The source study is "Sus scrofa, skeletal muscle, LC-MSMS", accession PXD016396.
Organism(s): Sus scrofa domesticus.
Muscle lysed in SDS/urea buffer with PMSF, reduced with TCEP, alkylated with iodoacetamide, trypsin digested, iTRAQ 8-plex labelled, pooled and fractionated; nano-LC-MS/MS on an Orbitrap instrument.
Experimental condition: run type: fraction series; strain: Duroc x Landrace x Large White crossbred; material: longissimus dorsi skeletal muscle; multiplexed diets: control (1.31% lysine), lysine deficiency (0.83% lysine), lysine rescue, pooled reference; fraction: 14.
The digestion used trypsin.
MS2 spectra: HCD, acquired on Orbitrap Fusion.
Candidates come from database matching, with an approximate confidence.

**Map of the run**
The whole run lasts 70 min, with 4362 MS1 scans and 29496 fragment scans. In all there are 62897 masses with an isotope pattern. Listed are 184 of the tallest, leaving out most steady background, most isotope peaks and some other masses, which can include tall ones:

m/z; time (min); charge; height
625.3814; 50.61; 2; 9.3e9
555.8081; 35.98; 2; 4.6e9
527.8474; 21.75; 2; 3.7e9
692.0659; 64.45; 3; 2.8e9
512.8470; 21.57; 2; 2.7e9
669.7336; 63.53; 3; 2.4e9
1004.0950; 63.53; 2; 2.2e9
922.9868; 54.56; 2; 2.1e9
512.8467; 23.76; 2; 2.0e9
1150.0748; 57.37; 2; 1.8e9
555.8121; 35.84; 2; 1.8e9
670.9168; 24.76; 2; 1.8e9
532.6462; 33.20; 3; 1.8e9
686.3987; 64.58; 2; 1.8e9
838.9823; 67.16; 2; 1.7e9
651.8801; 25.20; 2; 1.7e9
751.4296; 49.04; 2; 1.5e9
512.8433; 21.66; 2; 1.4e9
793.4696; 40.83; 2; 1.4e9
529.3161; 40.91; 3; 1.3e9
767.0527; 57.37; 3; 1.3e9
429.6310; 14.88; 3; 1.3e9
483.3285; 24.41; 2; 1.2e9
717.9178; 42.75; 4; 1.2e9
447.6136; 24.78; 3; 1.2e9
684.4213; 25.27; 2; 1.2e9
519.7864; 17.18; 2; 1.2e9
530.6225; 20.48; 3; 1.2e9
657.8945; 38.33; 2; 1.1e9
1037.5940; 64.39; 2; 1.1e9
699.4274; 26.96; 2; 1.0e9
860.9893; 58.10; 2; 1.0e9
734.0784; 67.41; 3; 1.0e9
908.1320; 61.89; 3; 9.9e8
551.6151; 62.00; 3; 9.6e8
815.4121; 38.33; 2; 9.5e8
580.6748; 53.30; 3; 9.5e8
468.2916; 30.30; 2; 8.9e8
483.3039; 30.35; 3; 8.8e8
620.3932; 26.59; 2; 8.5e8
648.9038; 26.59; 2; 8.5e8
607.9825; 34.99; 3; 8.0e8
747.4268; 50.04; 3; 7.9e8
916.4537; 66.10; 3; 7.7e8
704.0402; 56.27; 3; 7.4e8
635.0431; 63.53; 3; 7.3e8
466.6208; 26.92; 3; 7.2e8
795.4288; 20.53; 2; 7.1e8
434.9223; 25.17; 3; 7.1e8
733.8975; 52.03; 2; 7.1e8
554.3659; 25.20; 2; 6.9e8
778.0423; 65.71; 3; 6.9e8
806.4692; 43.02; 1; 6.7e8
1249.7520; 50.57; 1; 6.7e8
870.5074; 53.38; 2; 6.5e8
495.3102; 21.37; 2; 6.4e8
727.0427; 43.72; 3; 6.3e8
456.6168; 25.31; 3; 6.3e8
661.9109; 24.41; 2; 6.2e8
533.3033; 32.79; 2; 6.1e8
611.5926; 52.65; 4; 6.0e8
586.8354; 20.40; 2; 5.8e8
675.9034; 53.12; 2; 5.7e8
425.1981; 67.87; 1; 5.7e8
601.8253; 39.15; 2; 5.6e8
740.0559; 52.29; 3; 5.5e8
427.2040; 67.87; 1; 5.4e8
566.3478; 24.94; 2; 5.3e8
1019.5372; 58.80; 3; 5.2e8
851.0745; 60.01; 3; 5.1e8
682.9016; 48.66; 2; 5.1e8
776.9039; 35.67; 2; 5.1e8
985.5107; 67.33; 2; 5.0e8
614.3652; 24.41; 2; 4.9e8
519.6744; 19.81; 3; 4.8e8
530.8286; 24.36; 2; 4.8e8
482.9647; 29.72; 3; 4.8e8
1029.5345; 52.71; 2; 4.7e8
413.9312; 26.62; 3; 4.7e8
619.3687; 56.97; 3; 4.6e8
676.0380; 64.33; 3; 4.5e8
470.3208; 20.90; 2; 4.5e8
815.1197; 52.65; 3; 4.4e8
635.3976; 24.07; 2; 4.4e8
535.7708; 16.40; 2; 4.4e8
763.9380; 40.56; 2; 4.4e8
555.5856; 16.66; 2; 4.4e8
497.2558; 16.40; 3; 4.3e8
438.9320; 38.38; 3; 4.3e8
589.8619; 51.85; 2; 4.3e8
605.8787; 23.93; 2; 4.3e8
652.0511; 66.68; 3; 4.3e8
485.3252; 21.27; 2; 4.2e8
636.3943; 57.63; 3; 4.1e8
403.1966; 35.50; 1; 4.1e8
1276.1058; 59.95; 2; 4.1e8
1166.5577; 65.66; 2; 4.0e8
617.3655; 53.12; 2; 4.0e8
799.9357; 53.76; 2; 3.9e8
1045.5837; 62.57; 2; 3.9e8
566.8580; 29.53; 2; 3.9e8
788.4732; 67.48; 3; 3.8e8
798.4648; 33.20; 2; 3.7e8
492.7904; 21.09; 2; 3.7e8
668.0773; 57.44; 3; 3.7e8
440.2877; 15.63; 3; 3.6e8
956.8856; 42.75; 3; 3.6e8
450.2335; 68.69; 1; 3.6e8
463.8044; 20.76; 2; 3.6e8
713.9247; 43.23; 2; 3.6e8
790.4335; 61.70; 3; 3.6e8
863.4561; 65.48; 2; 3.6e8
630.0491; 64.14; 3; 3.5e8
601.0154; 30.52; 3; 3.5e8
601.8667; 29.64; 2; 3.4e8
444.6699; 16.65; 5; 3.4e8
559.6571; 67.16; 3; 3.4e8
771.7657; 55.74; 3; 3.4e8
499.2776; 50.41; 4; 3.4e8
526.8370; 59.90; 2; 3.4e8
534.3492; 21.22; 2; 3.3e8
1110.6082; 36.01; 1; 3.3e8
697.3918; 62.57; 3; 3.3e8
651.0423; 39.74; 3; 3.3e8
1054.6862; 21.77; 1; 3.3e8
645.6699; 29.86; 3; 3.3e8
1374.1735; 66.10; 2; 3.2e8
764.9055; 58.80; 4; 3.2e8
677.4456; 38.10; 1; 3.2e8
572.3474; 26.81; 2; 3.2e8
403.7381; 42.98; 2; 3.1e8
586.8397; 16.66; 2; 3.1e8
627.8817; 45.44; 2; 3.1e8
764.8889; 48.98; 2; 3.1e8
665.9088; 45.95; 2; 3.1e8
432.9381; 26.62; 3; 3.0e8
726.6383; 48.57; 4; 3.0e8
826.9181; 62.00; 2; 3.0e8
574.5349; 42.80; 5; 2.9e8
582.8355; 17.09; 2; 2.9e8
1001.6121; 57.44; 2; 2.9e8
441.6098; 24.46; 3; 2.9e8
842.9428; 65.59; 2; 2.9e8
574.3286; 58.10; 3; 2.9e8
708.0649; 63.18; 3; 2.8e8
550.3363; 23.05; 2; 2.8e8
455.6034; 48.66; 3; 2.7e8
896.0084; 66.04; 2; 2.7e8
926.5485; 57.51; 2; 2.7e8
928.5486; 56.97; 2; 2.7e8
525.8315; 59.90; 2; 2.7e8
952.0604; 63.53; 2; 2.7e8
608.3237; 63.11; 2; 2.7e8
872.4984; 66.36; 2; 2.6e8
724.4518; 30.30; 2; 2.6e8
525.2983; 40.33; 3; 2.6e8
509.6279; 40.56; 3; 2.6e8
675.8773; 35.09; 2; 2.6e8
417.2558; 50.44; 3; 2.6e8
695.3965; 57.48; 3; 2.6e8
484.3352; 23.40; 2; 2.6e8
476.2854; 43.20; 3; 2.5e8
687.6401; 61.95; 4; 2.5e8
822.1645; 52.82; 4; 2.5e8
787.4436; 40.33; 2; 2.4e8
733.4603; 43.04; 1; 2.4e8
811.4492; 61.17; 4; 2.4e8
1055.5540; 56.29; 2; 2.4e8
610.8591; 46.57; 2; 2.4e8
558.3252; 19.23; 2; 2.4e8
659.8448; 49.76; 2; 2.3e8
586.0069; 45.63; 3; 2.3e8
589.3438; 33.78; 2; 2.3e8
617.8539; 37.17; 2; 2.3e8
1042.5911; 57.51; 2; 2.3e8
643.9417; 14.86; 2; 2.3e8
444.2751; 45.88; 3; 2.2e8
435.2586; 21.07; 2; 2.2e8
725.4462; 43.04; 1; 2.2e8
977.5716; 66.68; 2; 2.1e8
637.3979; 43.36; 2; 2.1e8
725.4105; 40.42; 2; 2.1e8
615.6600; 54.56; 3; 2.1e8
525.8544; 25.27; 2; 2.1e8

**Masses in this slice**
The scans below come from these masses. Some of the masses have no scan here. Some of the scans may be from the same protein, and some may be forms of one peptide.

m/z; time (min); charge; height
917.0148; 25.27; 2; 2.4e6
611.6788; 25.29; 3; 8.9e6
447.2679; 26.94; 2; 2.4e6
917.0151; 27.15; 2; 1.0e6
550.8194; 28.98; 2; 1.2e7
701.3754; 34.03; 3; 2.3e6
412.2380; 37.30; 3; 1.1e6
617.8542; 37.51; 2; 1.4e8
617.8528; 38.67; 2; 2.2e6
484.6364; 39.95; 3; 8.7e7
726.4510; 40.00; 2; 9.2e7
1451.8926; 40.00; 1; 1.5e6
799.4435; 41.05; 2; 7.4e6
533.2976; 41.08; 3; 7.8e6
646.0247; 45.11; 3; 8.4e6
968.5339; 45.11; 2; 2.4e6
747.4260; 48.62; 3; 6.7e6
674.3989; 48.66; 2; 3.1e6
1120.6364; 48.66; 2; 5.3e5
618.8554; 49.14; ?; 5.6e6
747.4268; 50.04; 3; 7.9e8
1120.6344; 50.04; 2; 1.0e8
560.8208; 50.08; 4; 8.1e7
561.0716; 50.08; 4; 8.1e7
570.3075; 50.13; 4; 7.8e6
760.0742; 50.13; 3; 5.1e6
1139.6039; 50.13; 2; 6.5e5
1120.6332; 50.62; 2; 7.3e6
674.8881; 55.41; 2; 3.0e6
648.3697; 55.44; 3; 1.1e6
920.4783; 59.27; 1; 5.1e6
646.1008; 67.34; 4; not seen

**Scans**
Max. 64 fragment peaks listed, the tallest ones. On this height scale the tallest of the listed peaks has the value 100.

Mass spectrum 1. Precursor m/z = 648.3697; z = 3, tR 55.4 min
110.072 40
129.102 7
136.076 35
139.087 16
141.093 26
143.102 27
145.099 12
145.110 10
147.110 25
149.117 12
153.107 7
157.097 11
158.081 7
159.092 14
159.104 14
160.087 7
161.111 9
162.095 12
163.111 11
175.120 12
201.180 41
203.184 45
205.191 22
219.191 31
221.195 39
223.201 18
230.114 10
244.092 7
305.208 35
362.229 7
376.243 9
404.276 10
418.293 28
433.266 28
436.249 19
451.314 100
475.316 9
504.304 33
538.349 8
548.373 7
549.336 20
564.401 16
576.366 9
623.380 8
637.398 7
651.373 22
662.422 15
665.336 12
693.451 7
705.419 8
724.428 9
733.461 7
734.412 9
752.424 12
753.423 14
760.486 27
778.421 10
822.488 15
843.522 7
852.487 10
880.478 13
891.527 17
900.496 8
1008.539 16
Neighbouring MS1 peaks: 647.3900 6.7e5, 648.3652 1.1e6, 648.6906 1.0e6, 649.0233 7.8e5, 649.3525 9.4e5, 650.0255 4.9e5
Matched peaks: [(433.266, "b1"), (451.314, "y1"), (504.304, "b2"), (564.401, "y2"), (623.380, "a3"), (651.373, "b3"), (693.451, "y3"), (724.428, "a4"), (734.412, "b4-H2O"), (752.424, "b4"), (822.488, "y4"), (852.487, "a5"), (880.478, "b5"), (1008.539, "b6")]
Leading candidate: [iTRAQ8plex]-QAFTQQIEELK[iTRAQ8plex] [99%]
Source protein: Myosin-1 (MYH1, Q9TV61) (or a close relative)

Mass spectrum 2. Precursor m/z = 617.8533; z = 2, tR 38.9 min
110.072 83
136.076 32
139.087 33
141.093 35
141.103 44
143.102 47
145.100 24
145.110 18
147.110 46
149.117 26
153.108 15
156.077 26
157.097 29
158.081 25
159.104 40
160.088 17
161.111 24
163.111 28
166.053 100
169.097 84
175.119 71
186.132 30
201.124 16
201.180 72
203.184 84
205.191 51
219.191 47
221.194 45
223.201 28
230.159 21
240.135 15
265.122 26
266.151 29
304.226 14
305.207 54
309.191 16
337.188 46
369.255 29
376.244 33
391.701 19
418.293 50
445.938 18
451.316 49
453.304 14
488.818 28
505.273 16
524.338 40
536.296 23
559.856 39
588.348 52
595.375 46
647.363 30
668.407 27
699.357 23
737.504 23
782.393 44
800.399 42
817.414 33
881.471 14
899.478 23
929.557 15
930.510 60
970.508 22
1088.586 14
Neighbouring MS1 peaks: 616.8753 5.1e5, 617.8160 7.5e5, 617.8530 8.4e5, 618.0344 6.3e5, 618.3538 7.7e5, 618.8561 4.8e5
Matched peaks: no ion series assigned
Leading candidate: unidentified

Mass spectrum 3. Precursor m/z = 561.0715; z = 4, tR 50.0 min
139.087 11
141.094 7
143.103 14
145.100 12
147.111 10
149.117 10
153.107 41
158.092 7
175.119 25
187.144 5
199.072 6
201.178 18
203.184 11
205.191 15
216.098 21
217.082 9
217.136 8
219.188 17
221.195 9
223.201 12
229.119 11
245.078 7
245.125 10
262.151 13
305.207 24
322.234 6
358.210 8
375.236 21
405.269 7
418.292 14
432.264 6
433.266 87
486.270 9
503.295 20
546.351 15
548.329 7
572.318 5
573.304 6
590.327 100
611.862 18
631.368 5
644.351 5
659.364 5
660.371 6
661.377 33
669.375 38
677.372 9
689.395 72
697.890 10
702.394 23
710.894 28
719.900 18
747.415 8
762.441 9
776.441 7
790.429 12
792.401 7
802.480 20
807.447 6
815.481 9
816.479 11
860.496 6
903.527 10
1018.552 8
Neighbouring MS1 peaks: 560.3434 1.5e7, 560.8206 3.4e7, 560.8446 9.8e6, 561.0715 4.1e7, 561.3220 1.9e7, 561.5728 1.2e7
Matched peaks: [(158.092, "y1-NH3"), (175.119, "y1"), (199.072, "int(DT-H2O)"), (216.098, "int(SQ)"), (217.082, "int(DT)"), (229.119, "int(LD)"), (245.078, "int(DE)"), (245.125, "y2-NH3"), (262.151, "y2"), (358.210, "y3-NH3"), (375.236, "y3"), (433.266, "b1"), (486.270, "y4-NH3"), (503.295, "y4"), (546.351, "b2"), (572.318, "y5-H2O"), (573.304, "y5-NH3"), (590.327, "y5"), (611.862, "b5^2"), (644.351, "b3-NH3"), (660.371, "b6-H2O^2"), (661.377, "b3"), (669.375, "b6^2"), (689.395, "y6"), (710.894, "b7-H2O^2"), (719.900, "b7^2"), (776.441, "b8^2"), (790.429, "b4"), (792.401, "int(DEK[iTRAQ8plex]D)"), (802.480, "y7"), (860.496, "b10-H2O^2"), (903.527, "y8"), (1018.552, "y9")]
Leading candidate: [iTRAQ8plex]-QLDEK[iTRAQ8plex]DTLVSQLSR selected as M+1 [99%]
Source protein: Myosin-1 (MYH1, Q9TV61)

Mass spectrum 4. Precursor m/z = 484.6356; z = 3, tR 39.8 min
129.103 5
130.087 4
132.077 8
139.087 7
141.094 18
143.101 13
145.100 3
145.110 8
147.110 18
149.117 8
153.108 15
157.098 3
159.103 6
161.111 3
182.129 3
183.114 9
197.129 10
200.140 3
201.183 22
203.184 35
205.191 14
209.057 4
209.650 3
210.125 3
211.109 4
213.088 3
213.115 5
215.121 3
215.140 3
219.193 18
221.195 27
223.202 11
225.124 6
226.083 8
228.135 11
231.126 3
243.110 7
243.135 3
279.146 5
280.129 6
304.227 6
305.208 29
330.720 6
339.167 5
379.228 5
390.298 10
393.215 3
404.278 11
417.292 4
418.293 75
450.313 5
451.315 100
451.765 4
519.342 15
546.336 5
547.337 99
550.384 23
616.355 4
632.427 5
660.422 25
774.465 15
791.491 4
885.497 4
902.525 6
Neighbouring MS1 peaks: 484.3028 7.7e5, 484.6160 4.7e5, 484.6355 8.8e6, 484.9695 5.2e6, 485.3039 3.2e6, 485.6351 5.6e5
Matched peaks: [(200.140, "int(LN-CO)"), (228.135, "int(LN)"), (243.110, "int(NQ)"), (305.208, "intact tag"), (390.298, "a1"), (418.293, "b1"), (451.315, "y1"), (519.342, "a2"), (547.337, "b2"), (550.384, "y2"), (632.427, "a3"), (660.422, "b3"), (774.465, "b4"), (885.497, "b5-NH3"), (902.525, "b5")]
Leading candidate: [iTRAQ8plex]-LELNQVK[iTRAQ8plex] [99%]
Source protein: Myosin-1 (MYH1, Q9TV61) (or a close relative)

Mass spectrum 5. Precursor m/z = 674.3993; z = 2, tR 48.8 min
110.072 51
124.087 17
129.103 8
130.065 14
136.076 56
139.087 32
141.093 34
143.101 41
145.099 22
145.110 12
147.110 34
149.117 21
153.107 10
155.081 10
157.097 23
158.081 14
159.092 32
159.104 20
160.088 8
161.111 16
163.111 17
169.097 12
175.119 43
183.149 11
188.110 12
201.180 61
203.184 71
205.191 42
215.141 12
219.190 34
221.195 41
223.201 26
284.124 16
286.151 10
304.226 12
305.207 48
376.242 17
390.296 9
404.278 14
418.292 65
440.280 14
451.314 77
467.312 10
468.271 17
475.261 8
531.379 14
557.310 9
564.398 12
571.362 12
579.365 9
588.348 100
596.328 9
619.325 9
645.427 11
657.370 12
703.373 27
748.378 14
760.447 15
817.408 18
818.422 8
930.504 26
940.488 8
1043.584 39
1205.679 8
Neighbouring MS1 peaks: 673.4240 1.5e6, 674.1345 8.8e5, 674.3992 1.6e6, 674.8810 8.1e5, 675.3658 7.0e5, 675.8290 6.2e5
Matched peaks: [(175.119, "y1"), (286.151, "y2-NH3"), (390.296, "a1"), (418.292, "b1"), (475.261, "y4"), (531.379, "b2"), (588.348, "y5"), (645.427, "b3"), (703.373, "y6"), (760.447, "b4"), (817.408, "y7"), (930.504, "y8")]
Leading candidate: [iTRAQ8plex]-LINDLTAQR [99%]
Source protein: Myosin-1 (MYH1, Q9TV61) (or a close relative)

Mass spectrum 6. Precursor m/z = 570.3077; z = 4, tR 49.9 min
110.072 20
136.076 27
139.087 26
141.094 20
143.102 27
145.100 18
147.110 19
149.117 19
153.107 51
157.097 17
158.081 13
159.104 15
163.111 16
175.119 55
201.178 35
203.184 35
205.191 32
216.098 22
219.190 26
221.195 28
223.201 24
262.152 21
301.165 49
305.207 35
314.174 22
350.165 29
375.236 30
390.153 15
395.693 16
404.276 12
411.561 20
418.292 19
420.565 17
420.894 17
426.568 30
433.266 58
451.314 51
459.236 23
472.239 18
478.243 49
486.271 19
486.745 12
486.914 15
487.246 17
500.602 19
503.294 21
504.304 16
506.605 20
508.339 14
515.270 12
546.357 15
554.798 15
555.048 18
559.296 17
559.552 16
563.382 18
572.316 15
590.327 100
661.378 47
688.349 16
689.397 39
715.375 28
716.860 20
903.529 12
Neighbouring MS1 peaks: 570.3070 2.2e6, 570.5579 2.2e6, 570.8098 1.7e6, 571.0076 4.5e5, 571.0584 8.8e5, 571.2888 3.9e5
Matched peaks: [(175.119, "y1"), (262.152, "y2"), (375.236, "y3"), (486.271, "y4-NH3"), (503.294, "y4"), (546.357, "b2"), (572.316, "y5-H2O"), (590.327, "y5"), (688.349, "b6^2"), (689.397, "y6"), (903.529, "y8")]
Leading candidate: [iTRAQ8plex]-QLDEK[iTRAQ8plex]DTLVSQLSR plus a calcium ion in place of two protons (+37.947 Da), site not determined [90%]
Source protein: Myosin-1 (MYH1, Q9TV61)

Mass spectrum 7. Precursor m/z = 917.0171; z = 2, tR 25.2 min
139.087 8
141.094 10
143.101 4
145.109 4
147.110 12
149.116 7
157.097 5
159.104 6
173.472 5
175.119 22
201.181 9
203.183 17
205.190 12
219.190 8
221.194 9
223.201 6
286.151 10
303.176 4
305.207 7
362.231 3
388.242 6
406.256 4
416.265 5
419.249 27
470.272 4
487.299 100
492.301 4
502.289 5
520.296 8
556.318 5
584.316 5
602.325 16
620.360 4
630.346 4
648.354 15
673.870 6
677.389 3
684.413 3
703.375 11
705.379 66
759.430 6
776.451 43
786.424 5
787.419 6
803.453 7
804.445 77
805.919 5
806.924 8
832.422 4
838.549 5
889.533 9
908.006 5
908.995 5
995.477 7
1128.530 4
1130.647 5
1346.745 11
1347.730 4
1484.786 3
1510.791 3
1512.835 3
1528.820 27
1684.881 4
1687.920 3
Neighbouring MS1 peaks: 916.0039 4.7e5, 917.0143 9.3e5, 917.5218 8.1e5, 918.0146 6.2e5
Matched peaks: [(175.119, "y1"), (286.151, "y2-NH3"), (303.176, "y2"), (406.256, "b1"), (416.265, "y3"), (470.272, "y4-NH3"), (487.299, "y4"), (584.316, "y5-H2O"), (602.325, "y5"), (673.870, "b6^2"), (703.375, "y6"), (705.379, "y9-H2O^2"), (832.422, "y7"), (838.549, "b2"), (908.006, "precursor-H2O^2"), (995.477, "y8"), (1130.647, "b4"), (1346.745, "b6"), (1512.835, "b8-H2O")]
Leading candidate: [iTRAQ8plex]-TK[iTRAQ8plex]YETDAIQR [99%]
Source protein: Myosin-1 (MYH1, Q9TV61) (or a close relative)

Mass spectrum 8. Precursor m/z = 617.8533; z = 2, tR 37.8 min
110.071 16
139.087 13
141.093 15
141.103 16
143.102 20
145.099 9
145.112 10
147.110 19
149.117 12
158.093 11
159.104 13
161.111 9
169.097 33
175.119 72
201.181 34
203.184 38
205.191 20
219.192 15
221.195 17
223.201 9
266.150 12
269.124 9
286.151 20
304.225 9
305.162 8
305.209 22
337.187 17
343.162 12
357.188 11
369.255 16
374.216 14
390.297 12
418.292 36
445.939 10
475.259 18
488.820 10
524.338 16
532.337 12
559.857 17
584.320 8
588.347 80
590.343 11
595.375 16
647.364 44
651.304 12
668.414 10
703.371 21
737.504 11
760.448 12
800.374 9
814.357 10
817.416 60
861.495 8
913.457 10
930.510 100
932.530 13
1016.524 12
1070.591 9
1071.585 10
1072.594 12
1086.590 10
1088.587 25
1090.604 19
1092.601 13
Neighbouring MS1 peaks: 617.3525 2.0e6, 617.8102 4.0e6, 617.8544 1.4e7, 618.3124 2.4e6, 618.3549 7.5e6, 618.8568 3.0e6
Compared with scan 5, the neutral mass is about 113.09 Da lighter. Shared peaks include that scan's b1, y1, y4, y5, y6 and y7. Moved by the same mass: that scan's b3 to 532.337 (b2 here), b4 to 647.364 (b3 here).
Matched peaks: [(158.093, "y1-NH3"), (175.119, "y1"), (286.151, "y2-NH3"), (305.209, "intact tag"), (343.162, "int(NDL)"), (357.188, "y3-NH3"), (374.216, "y3"), (390.297, "a1"), (418.292, "b1"), (475.259, "y4"), (532.337, "b2"), (588.347, "y5"), (647.364, "b3"), (703.371, "y6"), (760.448, "b4"), (800.374, "y7-NH3"), (817.416, "y7"), (861.495, "b5"), (932.530, "b6")]
Leading candidate: [iTRAQ8plex]-INDLTAQR [99%]
Source protein: Myosin-1 (MYH1, Q9TV61) (or a close relative)

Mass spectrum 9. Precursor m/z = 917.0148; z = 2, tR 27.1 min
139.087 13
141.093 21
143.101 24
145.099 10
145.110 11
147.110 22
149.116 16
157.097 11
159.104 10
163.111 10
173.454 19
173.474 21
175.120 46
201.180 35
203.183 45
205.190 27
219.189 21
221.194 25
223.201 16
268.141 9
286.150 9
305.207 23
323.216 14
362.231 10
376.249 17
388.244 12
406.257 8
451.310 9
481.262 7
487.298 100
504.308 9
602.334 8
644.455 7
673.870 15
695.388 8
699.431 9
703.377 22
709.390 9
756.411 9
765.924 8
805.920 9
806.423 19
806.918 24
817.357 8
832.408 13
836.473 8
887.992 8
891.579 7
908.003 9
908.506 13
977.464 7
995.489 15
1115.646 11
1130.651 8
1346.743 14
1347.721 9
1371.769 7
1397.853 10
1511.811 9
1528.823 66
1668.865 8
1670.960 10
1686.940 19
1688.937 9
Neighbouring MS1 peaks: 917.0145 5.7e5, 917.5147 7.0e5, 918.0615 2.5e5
The same precursor as scan 7, but 2 min later. Shared peaks include scan 7's b6, b6^2, y1, y4, y5, y6, y7 and y8.
Matched peaks: [(175.120, "y1"), (286.150, "y2-NH3"), (406.257, "b1"), (487.298, "y4"), (602.334, "y5"), (673.870, "b6^2"), (703.377, "y6"), (709.390, "b7^2"), (765.924, "b8^2"), (832.408, "y7"), (908.003, "precursor-H2O^2"), (908.506, "precursor-NH3^2"), (977.464, "y8-H2O"), (995.489, "y8"), (1130.651, "b4"), (1346.743, "b6")]
Leading candidate: [iTRAQ8plex]-TK[iTRAQ8plex]YETDAIQR [99%]
Source protein: Myosin-1 (MYH1, Q9TV61) (or a close relative)

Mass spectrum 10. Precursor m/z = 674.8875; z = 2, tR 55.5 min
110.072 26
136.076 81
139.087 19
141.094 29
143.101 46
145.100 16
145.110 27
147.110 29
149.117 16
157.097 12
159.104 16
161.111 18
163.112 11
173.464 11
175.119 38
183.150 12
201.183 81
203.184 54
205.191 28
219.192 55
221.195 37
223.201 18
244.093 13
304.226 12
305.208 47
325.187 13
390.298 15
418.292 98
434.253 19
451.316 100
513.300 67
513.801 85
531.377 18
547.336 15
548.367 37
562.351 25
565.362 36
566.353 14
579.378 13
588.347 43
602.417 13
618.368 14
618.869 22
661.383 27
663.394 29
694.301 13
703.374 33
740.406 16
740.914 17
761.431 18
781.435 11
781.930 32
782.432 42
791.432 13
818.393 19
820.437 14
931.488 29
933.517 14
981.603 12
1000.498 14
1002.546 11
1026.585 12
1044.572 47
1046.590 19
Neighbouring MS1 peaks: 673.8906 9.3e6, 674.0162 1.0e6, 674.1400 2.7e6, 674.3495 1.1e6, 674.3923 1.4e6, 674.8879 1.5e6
Against scan 5, the neutral mass is about 0.98 Da heavier. Shared peaks include scan 5's b1, b2, y1, y5 and y6. Shifted by that mass: that scan's b4 to 761.431, y7 to 818.393, y8 to 931.488.
Matched peaks: [(175.119, "y1"), (390.298, "a1"), (418.292, "b1"), (531.377, "b2"), (588.347, "y5"), (703.374, "y6"), (761.431, "b4"), (818.393, "y7"), (931.488, "y8"), (1046.590, "b7")]
Leading candidate: [iTRAQ8plex]-LIN[Deamidated]DLTAQR [98%]
Source protein: Myosin-1 (MYH1, Q9TV61) (or a close relative)

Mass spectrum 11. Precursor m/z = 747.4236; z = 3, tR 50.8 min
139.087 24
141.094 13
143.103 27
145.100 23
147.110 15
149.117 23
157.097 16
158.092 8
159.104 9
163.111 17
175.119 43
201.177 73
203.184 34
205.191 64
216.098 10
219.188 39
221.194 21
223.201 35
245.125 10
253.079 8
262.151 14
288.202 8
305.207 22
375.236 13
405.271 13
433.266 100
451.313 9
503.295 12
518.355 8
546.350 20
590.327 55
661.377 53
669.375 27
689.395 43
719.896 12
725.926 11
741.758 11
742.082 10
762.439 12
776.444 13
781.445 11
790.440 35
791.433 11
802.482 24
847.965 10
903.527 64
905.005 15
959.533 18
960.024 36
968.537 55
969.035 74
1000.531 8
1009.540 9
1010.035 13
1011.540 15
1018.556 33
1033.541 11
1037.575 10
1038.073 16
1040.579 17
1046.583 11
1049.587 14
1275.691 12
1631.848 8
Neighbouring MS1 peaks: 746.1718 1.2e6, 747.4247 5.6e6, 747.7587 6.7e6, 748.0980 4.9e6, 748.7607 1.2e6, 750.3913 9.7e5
Against scan 6, the neutral mass is about 37.95 Da lighter. Shared peaks include scan 6's b2, y1, y2, y3, y4, y5, y6 and y8. Moved by the same mass, divided by the ion's charge: that scan's b6^2 to 669.375.
Matched peaks: [(158.092, "y1-NH3"), (175.119, "y1"), (216.098, "int(SQ)"), (245.125, "y2-NH3"), (262.151, "y2"), (375.236, "y3"), (405.271, "a1"), (433.266, "b1"), (503.295, "y4"), (518.355, "a2"), (546.350, "b2"), (590.327, "y5"), (661.377, "b3"), (669.375, "b6^2"), (689.395, "y6"), (719.896, "b7^2"), (725.926, "y10^2"), (741.758, "precursor-NH3^3"), (776.444, "b8^2"), (781.445, "y11-H2O^2"), (802.482, "y7"), (847.965, "y12^2"), (903.527, "y8"), (1000.531, "y9-H2O"), (1018.556, "y9")]
Leading candidate: [iTRAQ8plex]-QLDEK[iTRAQ8plex]DTLVSQLSR [99%]
Source protein: Myosin-1 (MYH1, Q9TV61)

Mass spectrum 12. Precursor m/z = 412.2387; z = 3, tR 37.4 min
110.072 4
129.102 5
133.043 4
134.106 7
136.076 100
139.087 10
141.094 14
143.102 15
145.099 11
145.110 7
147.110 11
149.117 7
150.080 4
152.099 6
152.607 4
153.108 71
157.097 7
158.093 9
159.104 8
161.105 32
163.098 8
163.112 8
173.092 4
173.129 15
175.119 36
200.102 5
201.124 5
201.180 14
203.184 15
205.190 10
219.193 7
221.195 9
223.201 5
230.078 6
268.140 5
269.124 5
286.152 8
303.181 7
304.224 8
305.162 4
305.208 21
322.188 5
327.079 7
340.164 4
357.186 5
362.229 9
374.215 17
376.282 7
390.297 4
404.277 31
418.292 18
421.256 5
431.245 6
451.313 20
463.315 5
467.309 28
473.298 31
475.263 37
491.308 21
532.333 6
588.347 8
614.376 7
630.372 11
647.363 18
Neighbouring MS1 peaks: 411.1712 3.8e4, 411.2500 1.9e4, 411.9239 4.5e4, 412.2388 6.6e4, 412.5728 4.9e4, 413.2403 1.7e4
Same neutral mass as scan 8, at another charge and at about the same time. Shared peaks include that scan's b1, b2, b3, y1, y3, y4 and y5.
Matched peaks: [(158.093, "y1-NH3"), (175.119, "y1"), (286.152, "y2-NH3"), (303.181, "y2"), (357.186, "y3-NH3"), (374.215, "y3"), (390.297, "a1"), (418.292, "b1"), (475.263, "y4"), (532.333, "b2"), (588.347, "y5"), (647.363, "b3")]
Leading candidate: [iTRAQ8plex]-INDLTAQR [99%]
Source protein: Myosin-1 (MYH1, Q9TV61) (or a close relative)

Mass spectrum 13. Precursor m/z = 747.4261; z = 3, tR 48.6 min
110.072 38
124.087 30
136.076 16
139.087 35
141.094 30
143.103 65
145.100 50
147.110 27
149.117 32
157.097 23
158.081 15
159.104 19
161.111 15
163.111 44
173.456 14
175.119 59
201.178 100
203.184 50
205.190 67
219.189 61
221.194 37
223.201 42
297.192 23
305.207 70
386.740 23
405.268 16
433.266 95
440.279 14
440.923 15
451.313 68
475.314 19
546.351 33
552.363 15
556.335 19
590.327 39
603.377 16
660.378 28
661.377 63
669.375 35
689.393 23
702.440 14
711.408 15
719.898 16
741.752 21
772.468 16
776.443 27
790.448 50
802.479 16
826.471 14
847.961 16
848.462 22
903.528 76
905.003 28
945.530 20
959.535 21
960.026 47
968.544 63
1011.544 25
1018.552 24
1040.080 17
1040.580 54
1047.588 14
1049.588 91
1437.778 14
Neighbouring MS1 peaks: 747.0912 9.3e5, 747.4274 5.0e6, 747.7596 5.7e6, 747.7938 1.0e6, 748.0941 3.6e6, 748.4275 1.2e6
The same precursor as scan 11, but 2 min earlier. The peaks in common include scan 11's b8^2, y1, y5, y6, y7, y8, y9 and y12^2.
Matched peaks: [(175.119, "y1"), (433.266, "b1"), (546.351, "b2"), (590.327, "y5"), (660.378, "b6-H2O^2"), (661.377, "b3"), (669.375, "b6^2"), (689.393, "y6"), (719.898, "b7^2"), (741.752, "precursor-NH3^3"), (776.443, "b8^2"), (790.448, "y11^2"), (802.479, "y7"), (847.961, "y12^2"), (848.462, "y12^2 M+1"), (903.528, "y8"), (1018.552, "y9")]
Leading candidate: [iTRAQ8plex]-QLDEK[iTRAQ8plex]DTLVSQLSR [99%]
Source protein: Myosin-1 (MYH1, Q9TV61)

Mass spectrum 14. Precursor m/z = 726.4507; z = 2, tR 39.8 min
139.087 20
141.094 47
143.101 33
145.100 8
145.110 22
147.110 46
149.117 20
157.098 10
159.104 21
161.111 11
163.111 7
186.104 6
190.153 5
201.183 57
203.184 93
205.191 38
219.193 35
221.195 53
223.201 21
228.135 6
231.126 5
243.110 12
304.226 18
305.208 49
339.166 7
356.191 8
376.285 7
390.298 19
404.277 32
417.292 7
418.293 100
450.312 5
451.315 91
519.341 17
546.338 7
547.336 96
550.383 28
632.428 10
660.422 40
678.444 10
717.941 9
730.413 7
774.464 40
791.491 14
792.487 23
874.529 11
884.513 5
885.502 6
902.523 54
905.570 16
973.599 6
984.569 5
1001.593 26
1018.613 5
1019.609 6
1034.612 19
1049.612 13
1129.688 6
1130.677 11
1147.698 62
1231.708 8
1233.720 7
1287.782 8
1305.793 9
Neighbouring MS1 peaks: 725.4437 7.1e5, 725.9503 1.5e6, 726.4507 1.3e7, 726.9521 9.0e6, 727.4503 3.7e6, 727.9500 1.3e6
The same neutral mass as scan 4, at another charge and at about the same time. The peaks in common include scan 4's b1, b2, b3, b4, b5, y1 and y2.
Matched peaks: [(228.135, "int(LN)"), (243.110, "int(NQ)"), (356.191, "int(LNQ)"), (390.298, "a1"), (418.293, "b1"), (451.315, "y1"), (519.341, "a2"), (547.336, "b2"), (550.383, "y2"), (632.428, "a3"), (660.422, "b3"), (678.444, "y3"), (717.941, "precursor-NH3^2"), (774.464, "b4"), (792.487, "y4"), (874.529, "a5"), (884.513, "b5-H2O"), (885.502, "b5-NH3"), (902.523, "b5"), (905.570, "y5"), (973.599, "a6"), (984.569, "b6-NH3"), (1001.593, "b6"), (1034.612, "y6")]
Leading candidate: [iTRAQ8plex]-LELNQVK[iTRAQ8plex] [99%]
Source protein: Myosin-1 (MYH1, Q9TV61) (or a close relative)

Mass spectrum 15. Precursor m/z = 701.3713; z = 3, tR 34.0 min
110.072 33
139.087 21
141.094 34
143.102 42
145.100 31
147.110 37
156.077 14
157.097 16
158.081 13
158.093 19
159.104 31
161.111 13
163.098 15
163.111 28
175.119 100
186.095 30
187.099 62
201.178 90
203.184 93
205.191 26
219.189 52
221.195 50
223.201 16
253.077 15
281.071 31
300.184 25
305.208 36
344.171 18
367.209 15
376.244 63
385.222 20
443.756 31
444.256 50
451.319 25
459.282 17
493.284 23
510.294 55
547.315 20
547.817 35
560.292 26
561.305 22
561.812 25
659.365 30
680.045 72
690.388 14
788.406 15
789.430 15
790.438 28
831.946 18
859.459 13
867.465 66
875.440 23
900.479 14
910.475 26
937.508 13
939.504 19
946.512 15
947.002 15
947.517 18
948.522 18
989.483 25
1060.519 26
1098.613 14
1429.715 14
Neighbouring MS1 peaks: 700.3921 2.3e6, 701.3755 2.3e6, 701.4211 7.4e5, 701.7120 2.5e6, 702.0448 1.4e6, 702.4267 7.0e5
Matched peaks: [(158.093, "y1-NH3"), (175.119, "y1"), (344.171, "y2-NH3"), (560.292, "y4"), (659.365, "y5"), (680.045, "precursor-CH4SO^3"), (788.406, "y6"), (790.438, "y11^2"), (875.440, "y7"), (989.483, "y8"), (1060.519, "y9")]
Leading candidate: [iTRAQ8plex]-AM[Oxidation]SK[iTRAQ8plex]ANSEVAQWR [90%]
Source protein: Myosin-1 (MYH1, Q9TV61) (or a close relative)

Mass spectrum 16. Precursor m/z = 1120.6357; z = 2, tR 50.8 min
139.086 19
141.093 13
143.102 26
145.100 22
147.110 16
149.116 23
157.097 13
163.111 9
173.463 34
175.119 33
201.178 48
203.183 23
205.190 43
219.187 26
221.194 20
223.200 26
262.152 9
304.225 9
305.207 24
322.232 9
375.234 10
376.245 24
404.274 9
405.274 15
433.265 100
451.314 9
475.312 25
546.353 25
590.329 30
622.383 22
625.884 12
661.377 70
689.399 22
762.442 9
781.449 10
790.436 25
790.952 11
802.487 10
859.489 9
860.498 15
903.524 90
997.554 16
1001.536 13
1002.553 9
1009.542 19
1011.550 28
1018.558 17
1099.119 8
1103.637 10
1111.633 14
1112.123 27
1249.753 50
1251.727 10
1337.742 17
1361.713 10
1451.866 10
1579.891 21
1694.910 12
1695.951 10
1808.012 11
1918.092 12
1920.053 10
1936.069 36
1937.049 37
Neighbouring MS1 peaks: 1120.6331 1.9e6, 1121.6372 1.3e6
The same neutral mass as scan 13, in a different charge state, but 2 min later. Shared peaks include scan 13's b2, b3, y1, y5, y6, y7, y8 and y9.
Matched peaks: [(175.119, "y1"), (262.152, "y2"), (375.234, "y3"), (405.274, "a1"), (433.265, "b1"), (546.353, "b2"), (590.329, "y5"), (661.377, "b3"), (689.399, "y6"), (781.449, "y11-H2O^2"), (790.436, "b4"), (802.487, "y7"), (860.498, "b10-H2O^2"), (903.524, "y8"), (1001.536, "y9-NH3"), (1018.558, "y9"), (1111.633, "precursor-H2O^2"), (1112.123, "precursor-NH3^2"), (1337.742, "b6"), (1579.891, "y11"), (1694.910, "y12"), (1808.012, "y13")]
Leading candidate: [iTRAQ8plex]-QLDEK[iTRAQ8plex]DTLVSQLSR [99%]
Source protein: Myosin-1 (MYH1, Q9TV61)

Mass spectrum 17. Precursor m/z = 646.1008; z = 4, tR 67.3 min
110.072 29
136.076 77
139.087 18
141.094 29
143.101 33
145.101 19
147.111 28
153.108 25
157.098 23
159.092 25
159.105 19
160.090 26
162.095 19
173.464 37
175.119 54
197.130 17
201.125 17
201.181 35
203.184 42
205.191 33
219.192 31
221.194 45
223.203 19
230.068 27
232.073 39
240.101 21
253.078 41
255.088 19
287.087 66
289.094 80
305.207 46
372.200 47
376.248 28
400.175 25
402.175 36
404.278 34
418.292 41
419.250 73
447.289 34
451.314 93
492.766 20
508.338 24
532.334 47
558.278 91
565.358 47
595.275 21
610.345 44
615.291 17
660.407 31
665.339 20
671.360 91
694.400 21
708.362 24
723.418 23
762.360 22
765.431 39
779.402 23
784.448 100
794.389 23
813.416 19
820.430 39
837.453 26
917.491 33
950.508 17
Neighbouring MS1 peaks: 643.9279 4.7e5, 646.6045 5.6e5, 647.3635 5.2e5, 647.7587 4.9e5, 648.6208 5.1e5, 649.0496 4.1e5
Matched peaks: [(305.207, "intact tag"), (419.250, "b1"), (451.314, "y1"), (508.338, "y2"), (532.334, "b2"), (565.358, "y3"), (660.407, "b3"), (694.400, "y4"), (765.431, "y5"), (917.491, "b5")]
Leading candidate: [iTRAQ8plex]-NLQQEISDLTEQIAEGGK[iTRAQ8plex] [99%]
Source protein: Myosin-1 (MYH1, Q9TV61) (or a close relative)

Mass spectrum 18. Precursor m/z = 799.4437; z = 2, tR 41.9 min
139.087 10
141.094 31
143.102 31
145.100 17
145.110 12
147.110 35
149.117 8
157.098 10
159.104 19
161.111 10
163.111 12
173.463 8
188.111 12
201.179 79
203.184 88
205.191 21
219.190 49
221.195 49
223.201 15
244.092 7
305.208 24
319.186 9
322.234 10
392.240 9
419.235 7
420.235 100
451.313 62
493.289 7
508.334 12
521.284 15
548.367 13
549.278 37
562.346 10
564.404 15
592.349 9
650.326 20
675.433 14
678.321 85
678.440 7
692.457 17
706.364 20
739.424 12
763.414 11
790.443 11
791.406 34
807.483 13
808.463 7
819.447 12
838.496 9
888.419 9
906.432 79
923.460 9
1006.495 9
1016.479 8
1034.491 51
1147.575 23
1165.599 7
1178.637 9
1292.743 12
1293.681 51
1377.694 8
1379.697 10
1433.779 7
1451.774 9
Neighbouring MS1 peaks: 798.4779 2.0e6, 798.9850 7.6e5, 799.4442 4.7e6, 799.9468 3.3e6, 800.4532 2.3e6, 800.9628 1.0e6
Matched peaks: [(244.092, "int(DQ)"), (392.240, "a1"), (420.235, "b1"), (451.313, "y1"), (521.284, "a2"), (549.278, "b2"), (564.404, "y2"), (650.326, "a3"), (675.433, "y3-NH3"), (678.321, "b3"), (692.457, "y3"), (763.414, "a4"), (790.443, "precursor-H2O^2"), (791.406, "b4"), (807.483, "y4"), (888.419, "b5-H2O"), (906.432, "b5"), (1006.495, "a6"), (1016.479, "b6-H2O"), (1034.491, "b6"), (1147.575, "b7"), (1178.637, "y7")]
Leading candidate: [iTRAQ8plex]-DEEIDQLK[iTRAQ8plex] [99%]
Source protein: Myosin-1 (MYH1, Q9TV61) (or a close relative)

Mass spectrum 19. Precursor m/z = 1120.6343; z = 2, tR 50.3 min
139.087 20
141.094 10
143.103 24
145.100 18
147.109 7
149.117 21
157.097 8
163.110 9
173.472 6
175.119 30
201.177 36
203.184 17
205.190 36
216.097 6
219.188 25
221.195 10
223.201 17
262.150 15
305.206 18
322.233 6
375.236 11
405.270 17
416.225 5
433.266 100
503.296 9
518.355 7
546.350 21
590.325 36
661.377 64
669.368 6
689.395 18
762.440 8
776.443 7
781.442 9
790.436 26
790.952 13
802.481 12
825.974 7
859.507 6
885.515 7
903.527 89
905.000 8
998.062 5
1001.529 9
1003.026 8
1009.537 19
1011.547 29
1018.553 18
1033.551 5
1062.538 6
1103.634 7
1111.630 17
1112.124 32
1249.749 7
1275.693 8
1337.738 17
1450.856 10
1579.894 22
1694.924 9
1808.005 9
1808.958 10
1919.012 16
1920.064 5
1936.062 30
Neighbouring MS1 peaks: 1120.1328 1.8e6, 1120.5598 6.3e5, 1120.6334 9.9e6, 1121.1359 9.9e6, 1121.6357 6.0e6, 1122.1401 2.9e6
Same neutral mass as scan 13, in a different charge state, but 2 min later. Shared peaks include scan 13's b3, b8^2, y1, y5, y6, y7, y8 and y9.
Matched peaks: [(175.119, "y1"), (216.097, "int(SQ)"), (262.150, "y2"), (375.236, "y3"), (405.270, "a1"), (433.266, "b1"), (503.296, "y4"), (518.355, "a2"), (546.350, "b2"), (590.325, "y5"), (661.377, "b3"), (689.395, "y6"), (776.443, "b8^2"), (781.442, "y11-H2O^2"), (790.436, "b4"), (802.481, "y7"), (825.974, "b9^2"), (885.515, "y8-H2O"), (903.527, "y8"), (1001.529, "y9-NH3"), (1018.553, "y9"), (1111.630, "precursor-H2O^2"), (1112.124, "precursor-NH3^2"), (1337.738, "b6"), (1450.856, "y10"), (1579.894, "y11"), (1694.924, "y12"), (1808.005, "y13")]
Leading candidate: [iTRAQ8plex]-QLDEK[iTRAQ8plex]DTLVSQLSR [99%]
Source protein: Myosin-1 (MYH1, Q9TV61)

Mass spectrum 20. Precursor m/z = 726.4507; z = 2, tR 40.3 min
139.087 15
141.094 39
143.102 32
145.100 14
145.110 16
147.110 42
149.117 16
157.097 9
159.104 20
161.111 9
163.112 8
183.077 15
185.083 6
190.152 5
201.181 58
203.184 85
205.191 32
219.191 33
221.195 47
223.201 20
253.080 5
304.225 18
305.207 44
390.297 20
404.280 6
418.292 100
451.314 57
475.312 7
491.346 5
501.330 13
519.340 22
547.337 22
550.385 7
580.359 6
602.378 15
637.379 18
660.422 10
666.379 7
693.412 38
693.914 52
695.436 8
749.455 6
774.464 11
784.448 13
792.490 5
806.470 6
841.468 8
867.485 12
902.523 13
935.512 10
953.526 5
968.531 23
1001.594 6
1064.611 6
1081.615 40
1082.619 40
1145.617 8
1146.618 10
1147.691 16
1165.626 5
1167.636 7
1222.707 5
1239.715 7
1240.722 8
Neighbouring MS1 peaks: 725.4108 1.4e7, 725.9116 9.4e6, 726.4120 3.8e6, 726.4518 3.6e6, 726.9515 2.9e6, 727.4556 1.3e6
The same precursor as scan 14 and at about the same time. Shared peaks include that scan's b2, b3, b4, b5, b6, y1, y2 and y4.
Matched peaks: [(390.297, "a1"), (418.292, "b1"), (451.314, "y1"), (519.340, "a2"), (547.337, "b2"), (550.385, "y2"), (660.422, "b3"), (774.464, "b4"), (792.490, "y4"), (902.523, "b5"), (1001.594, "b6")]
Leading candidate: [iTRAQ8plex]-LELNQVK[iTRAQ8plex] [98%]
Source protein: Myosin-1 (MYH1, Q9TV61) (or a close relative)

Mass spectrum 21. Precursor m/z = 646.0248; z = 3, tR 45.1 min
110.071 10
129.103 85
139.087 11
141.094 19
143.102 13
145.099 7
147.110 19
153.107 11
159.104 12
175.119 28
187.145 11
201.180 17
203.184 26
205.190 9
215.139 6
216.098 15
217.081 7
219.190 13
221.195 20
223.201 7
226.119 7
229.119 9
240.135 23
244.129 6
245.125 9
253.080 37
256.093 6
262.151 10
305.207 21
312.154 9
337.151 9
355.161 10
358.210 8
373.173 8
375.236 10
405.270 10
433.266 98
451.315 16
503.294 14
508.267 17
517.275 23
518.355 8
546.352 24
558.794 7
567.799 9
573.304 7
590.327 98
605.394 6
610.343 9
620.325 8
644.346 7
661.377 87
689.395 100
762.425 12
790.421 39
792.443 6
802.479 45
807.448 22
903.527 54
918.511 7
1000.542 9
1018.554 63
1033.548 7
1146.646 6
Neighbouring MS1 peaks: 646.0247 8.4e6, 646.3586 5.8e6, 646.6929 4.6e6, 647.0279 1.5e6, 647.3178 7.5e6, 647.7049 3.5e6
Relative to scan 11, this peptide measures about 304.20 Da lighter. Recurring here: scan 11's y2, y3, y4, y5, y6, y7, y8 and y9. Moved by the same mass, divided by the ion's charge: scan 11's b6^2 to 517.275, b7^2 to 567.799.
Matched peaks: [(175.119, "y1"), (245.125, "y2-NH3"), (262.151, "y2"), (358.210, "y3-NH3"), (375.236, "y3"), (503.294, "y4"), (508.267, "b6-H2O^2"), (517.275, "b6^2"), (558.794, "b7-H2O^2"), (567.799, "b7^2"), (573.304, "y5-NH3"), (590.327, "y5"), (689.395, "y6"), (802.479, "y7"), (903.527, "y8"), (1000.542, "y9-H2O"), (1018.554, "y9"), (1033.548, "b6")]
Leading candidate: QLDEK[iTRAQ8plex]DTLVSQLSR [99%]
Source protein: Myosin-1 (MYH1, Q9TV61)

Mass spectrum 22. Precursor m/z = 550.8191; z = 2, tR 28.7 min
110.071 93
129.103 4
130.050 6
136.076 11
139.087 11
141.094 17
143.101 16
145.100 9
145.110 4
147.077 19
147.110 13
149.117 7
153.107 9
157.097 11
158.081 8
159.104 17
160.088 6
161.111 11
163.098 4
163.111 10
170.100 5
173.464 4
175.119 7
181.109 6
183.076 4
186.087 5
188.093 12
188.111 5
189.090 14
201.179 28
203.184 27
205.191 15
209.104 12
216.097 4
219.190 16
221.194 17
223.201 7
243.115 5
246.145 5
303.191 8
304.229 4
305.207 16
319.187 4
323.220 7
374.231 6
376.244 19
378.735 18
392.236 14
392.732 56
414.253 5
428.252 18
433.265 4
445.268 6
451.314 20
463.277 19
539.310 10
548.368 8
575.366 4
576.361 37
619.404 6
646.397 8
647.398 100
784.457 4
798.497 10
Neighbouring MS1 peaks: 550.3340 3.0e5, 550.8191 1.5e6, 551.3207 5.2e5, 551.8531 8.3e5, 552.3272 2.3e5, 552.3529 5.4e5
Matched peaks: [(110.071, "H immonium"), (130.050, "y1-NH3"), (147.077, "y1"), (209.104, "int(AH)"), (246.145, "y2"), (392.732, "b5^2"), (428.252, "b6^2"), (445.268, "b2-H2O"), (463.277, "b2"), (548.368, "a3"), (576.361, "b3"), (619.404, "a4"), (647.398, "b4"), (784.457, "b5")]
Leading candidate: [iTRAQ8plex]-SALAHAVQ [98%]
Source protein: Myosin-1 (MYH1, Q9TV61) (or a close relative)

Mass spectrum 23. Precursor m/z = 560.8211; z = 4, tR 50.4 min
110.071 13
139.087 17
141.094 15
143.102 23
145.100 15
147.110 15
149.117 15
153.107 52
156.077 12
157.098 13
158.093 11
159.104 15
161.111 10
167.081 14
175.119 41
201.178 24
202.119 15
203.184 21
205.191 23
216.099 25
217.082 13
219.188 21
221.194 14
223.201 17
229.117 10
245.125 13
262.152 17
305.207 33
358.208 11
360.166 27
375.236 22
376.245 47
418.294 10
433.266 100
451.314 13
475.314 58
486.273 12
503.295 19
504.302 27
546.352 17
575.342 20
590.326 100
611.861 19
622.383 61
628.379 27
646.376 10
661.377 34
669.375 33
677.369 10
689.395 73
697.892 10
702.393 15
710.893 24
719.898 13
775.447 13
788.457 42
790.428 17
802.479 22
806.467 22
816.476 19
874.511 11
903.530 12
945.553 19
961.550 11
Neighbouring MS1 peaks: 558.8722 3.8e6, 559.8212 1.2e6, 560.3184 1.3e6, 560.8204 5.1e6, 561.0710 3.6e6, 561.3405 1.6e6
The same neutral mass as scan 13, at another charge, but 2 min later. Shared peaks include scan 13's b3, b6^2, b7^2, y1, y5, y6, y7 and y8.
Matched peaks: [(158.093, "y1-NH3"), (175.119, "y1"), (245.125, "y2-NH3"), (262.152, "y2"), (358.208, "y3-NH3"), (375.236, "y3"), (433.266, "b1"), (486.273, "y4-NH3"), (503.295, "y4"), (546.352, "b2"), (590.326, "y5"), (611.861, "b5^2"), (661.377, "b3"), (669.375, "b6^2"), (689.395, "y6"), (710.893, "b7-H2O^2"), (719.898, "b7^2"), (790.428, "b4"), (802.479, "y7"), (903.530, "y8")]
Leading candidate: [iTRAQ8plex]-QLDEK[iTRAQ8plex]DTLVSQLSR [99%]
Source protein: Myosin-1 (MYH1, Q9TV61)

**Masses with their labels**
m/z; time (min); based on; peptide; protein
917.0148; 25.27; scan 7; [iTRAQ8plex]-TK[iTRAQ8plex]YETDAIQR; MYH1 (or a close relative)
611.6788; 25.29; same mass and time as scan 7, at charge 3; [iTRAQ8plex]-TK[iTRAQ8plex]YETDAIQR; MYH1 (or a close relative)
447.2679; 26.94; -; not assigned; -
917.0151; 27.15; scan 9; [iTRAQ8plex]-TK[iTRAQ8plex]YETDAIQR; MYH1 (or a close relative)
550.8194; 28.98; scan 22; [iTRAQ8plex]-SALAHAVQ; MYH1 (or a close relative)
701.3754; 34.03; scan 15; [iTRAQ8plex]-AM[Oxidation]SK[iTRAQ8plex]ANSEVAQWR; MYH1 (or a close relative)
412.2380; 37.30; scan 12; [iTRAQ8plex]-INDLTAQR; MYH1 (or a close relative)
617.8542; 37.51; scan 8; [iTRAQ8plex]-INDLTAQR; MYH1 (or a close relative)
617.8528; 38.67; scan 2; not assigned; -
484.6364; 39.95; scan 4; [iTRAQ8plex]-LELNQVK[iTRAQ8plex]; MYH1 (or a close relative)
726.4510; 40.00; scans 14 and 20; [iTRAQ8plex]-LELNQVK[iTRAQ8plex]; MYH1 (or a close relative)
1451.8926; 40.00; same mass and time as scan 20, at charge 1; [iTRAQ8plex]-LELNQVK[iTRAQ8plex]; MYH1 (or a close relative)
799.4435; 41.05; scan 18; [iTRAQ8plex]-DEEIDQLK[iTRAQ8plex]; MYH1 (or a close relative)
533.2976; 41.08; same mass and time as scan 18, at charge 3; [iTRAQ8plex]-DEEIDQLK[iTRAQ8plex]; MYH1 (or a close relative)
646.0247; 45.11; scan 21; QLDEK[iTRAQ8plex]DTLVSQLSR; MYH1
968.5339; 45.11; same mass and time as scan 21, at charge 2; QLDEK[iTRAQ8plex]DTLVSQLSR; MYH1
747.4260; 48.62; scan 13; [iTRAQ8plex]-QLDEK[iTRAQ8plex]DTLVSQLSR; MYH1
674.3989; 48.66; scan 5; [iTRAQ8plex]-LINDLTAQR; MYH1 (or a close relative)
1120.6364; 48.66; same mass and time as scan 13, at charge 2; [iTRAQ8plex]-QLDEK[iTRAQ8plex]DTLVSQLSR; MYH1
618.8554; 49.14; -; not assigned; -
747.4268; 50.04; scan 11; [iTRAQ8plex]-QLDEK[iTRAQ8plex]DTLVSQLSR; MYH1
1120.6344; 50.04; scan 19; [iTRAQ8plex]-QLDEK[iTRAQ8plex]DTLVSQLSR; MYH1
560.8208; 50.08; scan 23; [iTRAQ8plex]-QLDEK[iTRAQ8plex]DTLVSQLSR; MYH1
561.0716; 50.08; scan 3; [iTRAQ8plex]-QLDEK[iTRAQ8plex]DTLVSQLSR selected as M+1; MYH1
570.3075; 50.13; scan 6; [iTRAQ8plex]-QLDEK[iTRAQ8plex]DTLVSQLSR + a calcium ion in place of two protons (+37.947 Da) (site open); MYH1
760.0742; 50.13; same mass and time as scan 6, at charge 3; [iTRAQ8plex]-QLDEK[iTRAQ8plex]DTLVSQLSR + a calcium ion in place of two protons (+37.947 Da) (site open); MYH1
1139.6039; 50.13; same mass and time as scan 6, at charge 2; [iTRAQ8plex]-QLDEK[iTRAQ8plex]DTLVSQLSR with a calcium ion in place of two protons (+37.947 Da) (unlocalised); MYH1
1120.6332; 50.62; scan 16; [iTRAQ8plex]-QLDEK[iTRAQ8plex]DTLVSQLSR; MYH1
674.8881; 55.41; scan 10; [iTRAQ8plex]-LIN[Deamidated]DLTAQR; MYH1 (or a close relative)
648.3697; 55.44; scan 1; [iTRAQ8plex]-QAFTQQIEELK[iTRAQ8plex]; MYH1 (or a close relative)
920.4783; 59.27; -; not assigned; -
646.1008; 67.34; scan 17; [iTRAQ8plex]-NLQQEISDLTEQIAEGGK[iTRAQ8plex]; MYH1 (or a close relative)

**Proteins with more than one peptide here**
- Scans 1, 3, 4, 5, 6, 7, 8, 9, 10, 11, 12, 13, 14, 15, 16, 17, 18, 19, 20, 21, 22 and 23: 10 peptides of Myosin-1 (MYH1, Q9TV61). These scans cover residues 1273-1281, 1294-1307, 1310-1320, 1331-1338, 1364-1386, 1508-1525, 1567-1573 and 1584-1591 of its 1939 residues. 9 of the peptides could also come from a close relative.